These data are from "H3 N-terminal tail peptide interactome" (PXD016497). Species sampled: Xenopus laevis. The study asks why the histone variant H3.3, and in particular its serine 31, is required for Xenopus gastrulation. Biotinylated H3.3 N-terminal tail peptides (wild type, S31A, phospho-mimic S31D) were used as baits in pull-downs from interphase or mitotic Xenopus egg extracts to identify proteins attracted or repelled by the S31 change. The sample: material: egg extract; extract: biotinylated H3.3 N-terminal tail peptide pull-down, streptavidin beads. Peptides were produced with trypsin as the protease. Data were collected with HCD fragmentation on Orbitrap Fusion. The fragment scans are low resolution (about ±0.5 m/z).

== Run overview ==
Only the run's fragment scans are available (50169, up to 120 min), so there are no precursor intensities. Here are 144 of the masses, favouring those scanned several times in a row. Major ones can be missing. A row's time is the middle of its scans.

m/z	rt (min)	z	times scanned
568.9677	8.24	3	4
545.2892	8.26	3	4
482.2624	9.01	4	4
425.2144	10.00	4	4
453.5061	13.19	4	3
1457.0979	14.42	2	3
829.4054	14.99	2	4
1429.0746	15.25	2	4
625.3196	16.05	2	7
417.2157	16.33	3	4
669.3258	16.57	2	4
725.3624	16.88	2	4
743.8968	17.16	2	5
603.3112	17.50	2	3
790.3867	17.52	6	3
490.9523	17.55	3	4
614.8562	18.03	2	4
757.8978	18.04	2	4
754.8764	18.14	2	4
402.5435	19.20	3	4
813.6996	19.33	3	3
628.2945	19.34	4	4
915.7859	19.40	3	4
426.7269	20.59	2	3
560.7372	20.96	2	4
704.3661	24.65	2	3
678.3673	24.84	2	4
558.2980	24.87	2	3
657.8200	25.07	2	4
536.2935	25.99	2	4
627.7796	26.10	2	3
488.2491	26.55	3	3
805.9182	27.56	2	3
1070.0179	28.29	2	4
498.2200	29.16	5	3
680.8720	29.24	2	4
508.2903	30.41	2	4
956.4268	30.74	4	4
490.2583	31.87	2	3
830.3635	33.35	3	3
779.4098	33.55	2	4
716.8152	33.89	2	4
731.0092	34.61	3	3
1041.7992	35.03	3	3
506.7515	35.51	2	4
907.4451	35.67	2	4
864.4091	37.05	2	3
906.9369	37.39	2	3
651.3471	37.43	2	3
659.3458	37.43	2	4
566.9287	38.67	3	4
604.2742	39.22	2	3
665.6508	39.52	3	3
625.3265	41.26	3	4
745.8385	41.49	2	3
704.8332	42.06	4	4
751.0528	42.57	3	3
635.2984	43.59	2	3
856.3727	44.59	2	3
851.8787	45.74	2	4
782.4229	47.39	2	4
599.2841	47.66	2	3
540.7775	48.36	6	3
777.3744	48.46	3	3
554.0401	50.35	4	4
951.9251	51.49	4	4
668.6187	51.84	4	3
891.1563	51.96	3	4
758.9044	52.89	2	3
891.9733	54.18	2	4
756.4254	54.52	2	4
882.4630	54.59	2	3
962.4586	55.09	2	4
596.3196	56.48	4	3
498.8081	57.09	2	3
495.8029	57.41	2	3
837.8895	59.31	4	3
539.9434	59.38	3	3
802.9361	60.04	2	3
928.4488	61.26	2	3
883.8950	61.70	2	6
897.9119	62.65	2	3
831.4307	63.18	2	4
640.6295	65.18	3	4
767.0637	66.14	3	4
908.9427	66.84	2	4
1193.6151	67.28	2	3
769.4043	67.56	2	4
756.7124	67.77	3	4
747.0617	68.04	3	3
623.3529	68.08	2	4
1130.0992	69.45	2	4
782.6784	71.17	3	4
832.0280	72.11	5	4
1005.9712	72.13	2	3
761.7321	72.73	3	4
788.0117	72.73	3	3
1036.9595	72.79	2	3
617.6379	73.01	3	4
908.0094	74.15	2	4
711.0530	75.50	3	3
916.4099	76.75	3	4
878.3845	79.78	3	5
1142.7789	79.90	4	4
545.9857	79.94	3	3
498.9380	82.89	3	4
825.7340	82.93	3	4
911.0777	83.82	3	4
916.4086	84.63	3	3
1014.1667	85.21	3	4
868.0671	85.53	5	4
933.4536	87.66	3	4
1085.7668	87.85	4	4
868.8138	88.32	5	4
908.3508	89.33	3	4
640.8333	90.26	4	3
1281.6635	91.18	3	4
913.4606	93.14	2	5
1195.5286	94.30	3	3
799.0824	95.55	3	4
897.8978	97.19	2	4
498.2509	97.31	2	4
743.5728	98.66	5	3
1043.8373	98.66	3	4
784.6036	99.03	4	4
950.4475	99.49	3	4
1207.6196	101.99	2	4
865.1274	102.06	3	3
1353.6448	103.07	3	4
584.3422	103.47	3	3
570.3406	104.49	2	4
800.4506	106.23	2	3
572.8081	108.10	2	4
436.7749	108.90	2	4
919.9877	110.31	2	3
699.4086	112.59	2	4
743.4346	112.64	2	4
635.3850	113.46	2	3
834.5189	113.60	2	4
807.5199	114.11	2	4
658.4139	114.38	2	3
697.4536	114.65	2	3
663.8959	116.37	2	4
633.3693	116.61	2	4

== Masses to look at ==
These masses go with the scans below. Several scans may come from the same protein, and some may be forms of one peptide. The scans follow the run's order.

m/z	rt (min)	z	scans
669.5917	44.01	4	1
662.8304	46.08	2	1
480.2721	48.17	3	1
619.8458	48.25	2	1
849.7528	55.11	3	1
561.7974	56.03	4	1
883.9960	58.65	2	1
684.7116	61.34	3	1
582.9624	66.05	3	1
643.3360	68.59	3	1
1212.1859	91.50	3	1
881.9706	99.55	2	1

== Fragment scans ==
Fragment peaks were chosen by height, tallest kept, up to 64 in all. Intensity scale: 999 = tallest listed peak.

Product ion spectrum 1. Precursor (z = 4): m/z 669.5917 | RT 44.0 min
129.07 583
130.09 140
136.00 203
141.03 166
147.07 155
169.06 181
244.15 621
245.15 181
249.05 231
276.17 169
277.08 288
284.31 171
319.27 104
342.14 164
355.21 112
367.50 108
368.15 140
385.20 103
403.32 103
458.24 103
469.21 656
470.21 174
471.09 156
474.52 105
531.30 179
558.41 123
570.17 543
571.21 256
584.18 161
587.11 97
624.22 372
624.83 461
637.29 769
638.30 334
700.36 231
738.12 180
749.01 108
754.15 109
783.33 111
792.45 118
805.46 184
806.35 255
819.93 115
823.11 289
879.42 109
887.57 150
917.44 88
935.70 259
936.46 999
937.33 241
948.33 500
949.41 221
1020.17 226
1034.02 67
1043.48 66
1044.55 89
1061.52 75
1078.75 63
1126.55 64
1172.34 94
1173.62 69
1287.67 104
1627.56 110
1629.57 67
Explained peaks: 147.07 = y1; 244.15 = y2; 1043.48 = y10; 1172.34 = y11; 587.11 = y11^2+; 1287.67 = y12; 823.11 = y15^2+; 887.57 = y16^2+; 624.22 = y17^3+; 1020.17 = y19^2+; 792.45 = y23^3+; 469.21 = b5; 637.29 = b7; 319.27 = b7^2+; 368.15 = b8^2+; 805.46 = b9; 403.32 = b9^2+; 129.07 = y1-H2O; 355.21 = y3-H2O; 470.21 = b5 13C
Sequence: KATPAPAPAPEDELDESEKALAAEPK
Probability: 99%
From: a variant or close relative of Elongation factor 1-gamma-A (eef1g-a, P26642)

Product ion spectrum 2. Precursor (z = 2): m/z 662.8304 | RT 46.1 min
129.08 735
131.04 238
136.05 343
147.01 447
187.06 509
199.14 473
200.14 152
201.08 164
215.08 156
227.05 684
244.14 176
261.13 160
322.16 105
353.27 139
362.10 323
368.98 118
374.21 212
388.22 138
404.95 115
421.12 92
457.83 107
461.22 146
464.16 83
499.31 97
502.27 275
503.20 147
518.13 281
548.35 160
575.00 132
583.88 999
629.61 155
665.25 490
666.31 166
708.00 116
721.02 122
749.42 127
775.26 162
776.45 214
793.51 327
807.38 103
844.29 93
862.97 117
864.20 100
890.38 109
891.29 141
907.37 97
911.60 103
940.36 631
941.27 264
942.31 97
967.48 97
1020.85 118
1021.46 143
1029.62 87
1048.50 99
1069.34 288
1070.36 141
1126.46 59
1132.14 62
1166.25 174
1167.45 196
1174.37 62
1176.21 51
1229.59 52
Explained peaks: 147.01 = y1; 261.13 = y2; 362.10 = y3; 461.22 = y4; 518.13 = y5; 665.25 = y6; 793.51 = y7; 940.36 = y8; 1069.34 = y9; 1166.25 = y10; 583.88 = y10^2+; 807.38 = b7; 129.08 = y1-H2O; 775.26 = y7-H2O; 131.04 = a2; 666.31 = y6 13C; 941.27 = y8 13C; 1070.36 = y9 13C
Sequence: SAPEFQFGVTNK
Probability: 99%
From: Elongation factor 1-gamma-A (eef1g-a, P26642)

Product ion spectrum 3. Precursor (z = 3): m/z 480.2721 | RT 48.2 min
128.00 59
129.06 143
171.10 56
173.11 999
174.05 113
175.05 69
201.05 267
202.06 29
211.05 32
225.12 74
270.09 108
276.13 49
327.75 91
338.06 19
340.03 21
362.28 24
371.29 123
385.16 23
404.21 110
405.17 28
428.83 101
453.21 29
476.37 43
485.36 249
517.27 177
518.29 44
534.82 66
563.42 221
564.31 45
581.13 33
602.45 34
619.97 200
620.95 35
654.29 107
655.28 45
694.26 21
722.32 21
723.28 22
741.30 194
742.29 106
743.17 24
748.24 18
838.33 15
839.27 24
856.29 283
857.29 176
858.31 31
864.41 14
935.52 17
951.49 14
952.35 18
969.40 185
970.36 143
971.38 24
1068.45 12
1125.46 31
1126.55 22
Explained peaks: 276.13 = y2; 404.21 = y3; 517.27 = y4; 654.29 = y5; 327.75 = y5^2+; 741.30 = y6; 856.29 = y7; 428.83 = y7^2+; 969.40 = y8; 485.36 = y8^2+; 1068.45 = y9; 534.82 = y9^2+; 1125.46 = y10; 563.42 = y10^2+; 619.97 = y11^2+; 201.05 = b2; 723.28 = y6-H2O; 362.28 = y6-H2O^2+; 476.37 = y8-H2O^2+; 173.11 = a2; 371.29 = y6^2+ or b4; 405.17 = y3 13C; 655.28 = y5 13C; 742.29 = y6 13C; 857.29 = y7 13C; 970.36 = y8 13C; 1126.55 = y10 13C
Sequence: TVLGVLDSHLQTR
Probability: 99%
From: Elongation factor 1-gamma-A (eef1g-a, P26642)

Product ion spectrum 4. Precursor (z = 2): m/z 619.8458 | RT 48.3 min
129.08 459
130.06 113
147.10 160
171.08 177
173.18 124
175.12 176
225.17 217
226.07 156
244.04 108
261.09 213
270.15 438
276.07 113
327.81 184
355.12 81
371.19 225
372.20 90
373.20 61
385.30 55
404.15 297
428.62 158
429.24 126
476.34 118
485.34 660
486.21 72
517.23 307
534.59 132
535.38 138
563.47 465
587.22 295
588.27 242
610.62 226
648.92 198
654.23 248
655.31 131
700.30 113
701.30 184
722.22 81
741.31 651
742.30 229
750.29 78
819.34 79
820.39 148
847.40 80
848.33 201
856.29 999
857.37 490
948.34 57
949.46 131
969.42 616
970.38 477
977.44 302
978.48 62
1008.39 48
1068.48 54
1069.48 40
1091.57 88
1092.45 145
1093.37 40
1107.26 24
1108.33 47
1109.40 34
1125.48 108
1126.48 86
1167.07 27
Against scan 3, this peptide measures about 200.12 Da lighter. The peaks in common include that scan's y6, y7, y7^2+, y8, y8^2+, y9, y10 and y10^2+.
Explained peaks: 175.12 = y1; 276.07 = y2; 404.15 = y3; 517.23 = y4; 654.23 = y5; 327.81 = y5^2+; 741.31 = y6; 371.19 = y6^2+; 856.29 = y7; 428.62 = y7^2+; 969.42 = y8; 485.34 = y8^2+; 1068.48 = y9; 1125.48 = y10; 563.47 = y10^2+; 171.08 = b2; 270.15 = b3; 722.22 = b7; 476.34 = y8-H2O^2+; 355.12 = a4; 610.62 = precursor-H2O^2+; 655.31 = y5 13C; 742.30 = y6 13C; 857.37 = y7 13C; 970.38 = y8 13C; 1069.48 = y9 13C; 1126.48 = y10 13C
Sequence: LGVLDSHLQTR
Probability: 99%
From: Elongation factor 1-gamma-A (eef1g-a, P26642)

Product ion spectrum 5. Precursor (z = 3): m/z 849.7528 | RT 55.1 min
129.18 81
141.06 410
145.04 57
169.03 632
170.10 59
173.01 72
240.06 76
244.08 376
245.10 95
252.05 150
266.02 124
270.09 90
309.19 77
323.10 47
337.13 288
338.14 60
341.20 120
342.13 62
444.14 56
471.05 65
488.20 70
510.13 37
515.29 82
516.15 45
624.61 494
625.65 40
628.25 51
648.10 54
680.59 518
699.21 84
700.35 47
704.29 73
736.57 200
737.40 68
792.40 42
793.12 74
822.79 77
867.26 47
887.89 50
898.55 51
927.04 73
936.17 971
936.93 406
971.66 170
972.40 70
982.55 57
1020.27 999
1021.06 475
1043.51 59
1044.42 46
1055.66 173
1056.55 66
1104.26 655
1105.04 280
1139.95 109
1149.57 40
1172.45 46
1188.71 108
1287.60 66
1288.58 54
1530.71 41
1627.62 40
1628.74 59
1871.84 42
Compared with scan 1, this peptide measures about 128.10 Da lighter. The peaks in common include that scan's y2, y10, y11, y12, y15^2+, y17^3+, y19^2+ and y23^3+. Moved by the same mass: scan 1's b5 to 341.20 (b4 here).
Explained peaks: 244.08 = y2; 444.14 = y4; 515.29 = y5; 628.25 = y6; 699.21 = y7; 1043.51 = y10; 1172.45 = y11; 1287.60 = y12; 822.79 = y15^2+; 936.17 = y17^2+; 624.61 = y17^3+; 971.66 = y18^2+; 648.10 = y18^3+; 1020.27 = y19^2+; 680.59 = y19^3+; 1055.66 = y20^2+; 704.29 = y20^3+; 1104.26 = y21^2+; 736.57 = y21^3+; 1139.95 = y22^2+; 792.40 = y23^3+; 173.01 = b2; 270.09 = b3; 341.20 = b4; 129.18 = y1-H2O; 1627.62 = y15-NH3; 927.04 = y17-H2O^2+; 252.05 = b3-H2O; 323.10 = b4-H2O; 145.04 = a2; 700.35 = y7 13C; 1044.42 = y10 13C; 1288.58 = y12 13C
Sequence: ATPAPAPAPEDELDESEKALAAEPK
Probability: 99%
From: a variant or close relative of Elongation factor 1-gamma-A (eef1g-a, P26642)

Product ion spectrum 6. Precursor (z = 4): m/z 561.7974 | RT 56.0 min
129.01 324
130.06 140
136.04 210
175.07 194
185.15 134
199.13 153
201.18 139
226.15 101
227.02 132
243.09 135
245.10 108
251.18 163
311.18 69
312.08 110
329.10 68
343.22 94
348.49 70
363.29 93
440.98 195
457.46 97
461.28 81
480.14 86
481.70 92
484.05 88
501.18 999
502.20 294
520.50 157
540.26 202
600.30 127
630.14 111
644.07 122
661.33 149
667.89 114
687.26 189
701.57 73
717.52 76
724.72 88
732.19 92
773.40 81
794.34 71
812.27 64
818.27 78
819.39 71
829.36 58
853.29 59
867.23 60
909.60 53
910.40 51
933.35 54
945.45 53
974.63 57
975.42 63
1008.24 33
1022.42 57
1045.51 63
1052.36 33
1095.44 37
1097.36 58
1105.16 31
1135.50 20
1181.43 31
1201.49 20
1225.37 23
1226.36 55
Explained peaks: 175.07 = y1; 501.18 = y5; 251.18 = y5^2+; 600.30 = y6; 457.46 = y9^2+; 343.22 = y10^3+; 644.07 = y12^2+; 245.10 = b2; 687.26 = b6; 480.14 = b8^2+; 227.02 = b2-H2O; 1201.49 = b10-NH3; 502.20 = y5 13C
Sequence: EDLTEVRDM(ox)LLANKVPASAR
Probability: 99%
From: 60S acidic ribosomal protein P0 (rplp0.L, A0A974E0X9)

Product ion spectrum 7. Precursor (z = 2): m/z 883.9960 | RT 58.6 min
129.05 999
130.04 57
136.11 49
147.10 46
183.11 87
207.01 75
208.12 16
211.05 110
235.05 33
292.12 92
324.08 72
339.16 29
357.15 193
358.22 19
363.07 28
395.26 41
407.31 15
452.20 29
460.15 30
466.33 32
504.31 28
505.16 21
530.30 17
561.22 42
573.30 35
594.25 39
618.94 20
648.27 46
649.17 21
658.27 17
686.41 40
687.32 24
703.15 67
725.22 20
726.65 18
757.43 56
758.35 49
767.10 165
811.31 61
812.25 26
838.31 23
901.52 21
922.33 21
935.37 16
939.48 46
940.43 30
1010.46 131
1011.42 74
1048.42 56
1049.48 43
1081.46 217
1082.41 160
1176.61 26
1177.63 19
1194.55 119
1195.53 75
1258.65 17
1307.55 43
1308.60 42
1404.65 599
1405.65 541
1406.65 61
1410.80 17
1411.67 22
Explained peaks: 147.10 = y1; 357.15 = y3; 504.31 = y4; 561.22 = y5; 648.27 = y6; 811.31 = y7; 1010.46 = y9; 1081.46 = y10; 1194.55 = y11; 1307.55 = y12; 1404.65 = y13; 767.10 = y14^2+; 235.05 = b2; 363.07 = b3; 460.15 = b4; 573.30 = b5; 686.41 = b6; 757.43 = b7; 129.05 = y1-H2O; 339.16 = y3-H2O; 922.33 = y8-NH3; 1176.61 = y11-H2O; 207.01 = a2; 136.11 = immonium Y; 358.22 = y3 13C; 649.17 = y6 13C; 812.25 = y7 13C; 1011.42 = y9 13C; 1082.41 = y10 13C; 1195.53 = y11 13C; 1308.60 = y12 13C; 1405.65 = y13 13C
Sequence: AYKPLIAAQYSGFPIK
Probability: 99%
From: Elongation factor 1-gamma-A (eef1g-a, P26642)

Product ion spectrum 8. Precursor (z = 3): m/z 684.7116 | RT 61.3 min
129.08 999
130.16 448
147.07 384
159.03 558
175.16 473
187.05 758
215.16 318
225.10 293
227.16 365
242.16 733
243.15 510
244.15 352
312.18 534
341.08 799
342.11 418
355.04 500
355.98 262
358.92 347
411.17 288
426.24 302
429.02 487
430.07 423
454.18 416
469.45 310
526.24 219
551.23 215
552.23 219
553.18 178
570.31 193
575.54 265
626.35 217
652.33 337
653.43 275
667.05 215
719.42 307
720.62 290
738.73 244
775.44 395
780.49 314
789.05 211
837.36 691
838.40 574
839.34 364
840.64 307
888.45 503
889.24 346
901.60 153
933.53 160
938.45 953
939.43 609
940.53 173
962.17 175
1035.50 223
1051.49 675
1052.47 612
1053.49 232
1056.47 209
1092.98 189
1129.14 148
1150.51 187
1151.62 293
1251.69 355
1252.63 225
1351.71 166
Explained peaks: none made
Sequence: unassigned

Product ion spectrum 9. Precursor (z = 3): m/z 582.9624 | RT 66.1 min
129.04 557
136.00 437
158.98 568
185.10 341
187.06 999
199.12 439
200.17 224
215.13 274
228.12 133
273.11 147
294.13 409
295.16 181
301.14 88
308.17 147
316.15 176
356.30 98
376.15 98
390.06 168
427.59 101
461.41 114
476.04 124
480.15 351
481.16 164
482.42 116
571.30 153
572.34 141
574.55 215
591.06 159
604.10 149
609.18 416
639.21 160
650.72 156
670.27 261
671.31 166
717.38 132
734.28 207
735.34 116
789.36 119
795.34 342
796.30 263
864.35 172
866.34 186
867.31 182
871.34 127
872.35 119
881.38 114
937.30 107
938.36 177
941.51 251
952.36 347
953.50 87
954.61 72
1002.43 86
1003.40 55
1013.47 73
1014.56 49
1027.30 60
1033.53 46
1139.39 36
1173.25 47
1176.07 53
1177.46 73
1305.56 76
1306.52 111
Explained peaks: 294.13 = y2; 480.15 = y4; 609.18 = y5; 795.34 = y6; 866.34 = y7; 1013.47 = y8; 1305.56 = y10; 717.38 = y11^2+; 215.13 = b2; 571.30 = b5; 734.28 = b6; 881.38 = b7; 952.36 = b8; 129.04 = y1-H2O; 864.35 = b7-NH3; 187.06 = a2; 136.00 = immonium Y; 158.98 = immonium W; 735.34 = b6 13C; 953.50 = b8 13C; 1014.56 = y8 13C
Sequence: TLVKEYFAWEGEFK
Probability: 99%
From: Elongation factor 1-gamma-A (eef1g-a, P26642)

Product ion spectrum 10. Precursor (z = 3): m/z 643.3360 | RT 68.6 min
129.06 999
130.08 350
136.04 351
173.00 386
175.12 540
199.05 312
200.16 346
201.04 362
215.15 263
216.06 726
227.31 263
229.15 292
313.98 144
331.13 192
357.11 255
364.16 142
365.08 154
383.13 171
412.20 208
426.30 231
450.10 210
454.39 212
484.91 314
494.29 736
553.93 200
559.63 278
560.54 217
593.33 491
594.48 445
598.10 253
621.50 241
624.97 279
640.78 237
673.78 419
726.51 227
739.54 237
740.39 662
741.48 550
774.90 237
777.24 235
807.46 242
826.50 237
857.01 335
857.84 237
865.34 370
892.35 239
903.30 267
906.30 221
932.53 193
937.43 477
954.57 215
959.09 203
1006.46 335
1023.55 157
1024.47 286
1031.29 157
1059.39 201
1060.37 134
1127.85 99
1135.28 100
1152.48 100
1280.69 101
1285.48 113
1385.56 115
Explained peaks: 175.12 = y1; 494.29 = y4; 593.33 = y5; 740.39 = y6; 1023.55 = y9; 1152.48 = y10; 1280.69 = y11; 640.78 = y11^2+; 484.91 = y13^3+; 857.01 = y15^2+; 216.06 = b2; 199.05 = b2-NH3
Sequence: TNFLGDKESPVFVATFR
Probability: 99%
From: Vitellogenin-A1 (LOC108714181, A0A1L8GLM1)

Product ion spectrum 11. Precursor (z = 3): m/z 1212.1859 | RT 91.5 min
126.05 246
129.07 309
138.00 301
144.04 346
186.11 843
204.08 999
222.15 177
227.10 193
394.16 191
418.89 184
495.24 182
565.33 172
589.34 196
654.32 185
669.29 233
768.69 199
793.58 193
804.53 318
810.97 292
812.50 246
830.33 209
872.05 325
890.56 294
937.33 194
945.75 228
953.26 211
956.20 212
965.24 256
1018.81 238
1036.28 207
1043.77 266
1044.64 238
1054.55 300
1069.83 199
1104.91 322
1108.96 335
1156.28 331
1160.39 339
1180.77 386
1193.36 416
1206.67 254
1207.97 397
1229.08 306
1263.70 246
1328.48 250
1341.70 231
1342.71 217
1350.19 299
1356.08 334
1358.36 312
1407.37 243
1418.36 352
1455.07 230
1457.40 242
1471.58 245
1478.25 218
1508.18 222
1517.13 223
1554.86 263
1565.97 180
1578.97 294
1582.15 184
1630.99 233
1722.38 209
Explained peaks: none made
Sequence: no peptide assigned

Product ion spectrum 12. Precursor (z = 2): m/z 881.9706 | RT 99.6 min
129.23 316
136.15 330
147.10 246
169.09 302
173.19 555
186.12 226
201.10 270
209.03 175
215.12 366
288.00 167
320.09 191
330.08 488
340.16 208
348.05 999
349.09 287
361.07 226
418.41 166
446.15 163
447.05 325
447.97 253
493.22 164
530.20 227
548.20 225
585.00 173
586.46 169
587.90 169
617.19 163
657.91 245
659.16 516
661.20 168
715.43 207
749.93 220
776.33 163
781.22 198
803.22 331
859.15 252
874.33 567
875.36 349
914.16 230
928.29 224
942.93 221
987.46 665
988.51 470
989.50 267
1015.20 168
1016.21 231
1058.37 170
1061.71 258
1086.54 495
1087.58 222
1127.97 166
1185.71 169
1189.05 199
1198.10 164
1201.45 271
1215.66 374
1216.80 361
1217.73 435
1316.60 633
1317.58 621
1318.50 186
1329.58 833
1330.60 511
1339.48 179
Explained peaks: 147.10 = y1; 803.22 = y7; 874.33 = y8; 987.46 = y9; 1086.54 = y10; 1215.66 = y11; 1316.60 = y12; 201.10 = b2; 348.05 = b3; 447.05 = b4; 548.20 = b5; 776.33 = b7; 330.08 = b3-H2O; 530.20 = b5-H2O; 1201.45 = b12-NH3; 173.19 = a2; 320.09 = a3; 659.16 = b6-H2O or y12^2+; 875.36 = y8 13C; 988.51 = y9 13C; 1087.58 = y10 13C; 1216.80 = y11 13C; 1317.58 = y12 13C
Sequence: (ac)-ASFVTEVLANSGRLEK
Probability: 99%
From: Centromere/kinetochore protein zw10 homolog (zw10.S, A8WH38)

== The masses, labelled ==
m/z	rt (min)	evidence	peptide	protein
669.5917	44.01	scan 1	KATPAPAPAPEDELDESEKALAAEPK	a variant or close relative of eef1g-a
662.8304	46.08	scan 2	SAPEFQFGVTNK	eef1g-a
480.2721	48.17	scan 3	TVLGVLDSHLQTR	eef1g-a
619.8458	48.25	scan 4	LGVLDSHLQTR	eef1g-a
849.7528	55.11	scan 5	ATPAPAPAPEDELDESEKALAAEPK	a variant or close relative of eef1g-a
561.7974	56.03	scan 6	EDLTEVRDM(ox)LLANKVPASAR	rplp0.L
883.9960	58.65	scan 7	AYKPLIAAQYSGFPIK	eef1g-a
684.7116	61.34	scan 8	no label	-
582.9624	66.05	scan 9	TLVKEYFAWEGEFK	eef1g-a
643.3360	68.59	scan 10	TNFLGDKESPVFVATFR	Vitellogenin-A1 (A0A1L8GLM1)
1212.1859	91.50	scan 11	no label	-
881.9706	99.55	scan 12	(ac)-ASFVTEVLANSGRLEK	zw10.S

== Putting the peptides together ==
- Scans 1, 2, 3, 4, 5, 7 and 9: 7 peptides of Elongation factor 1-gamma-A (eef1g-a, P26642) or of its close relatives.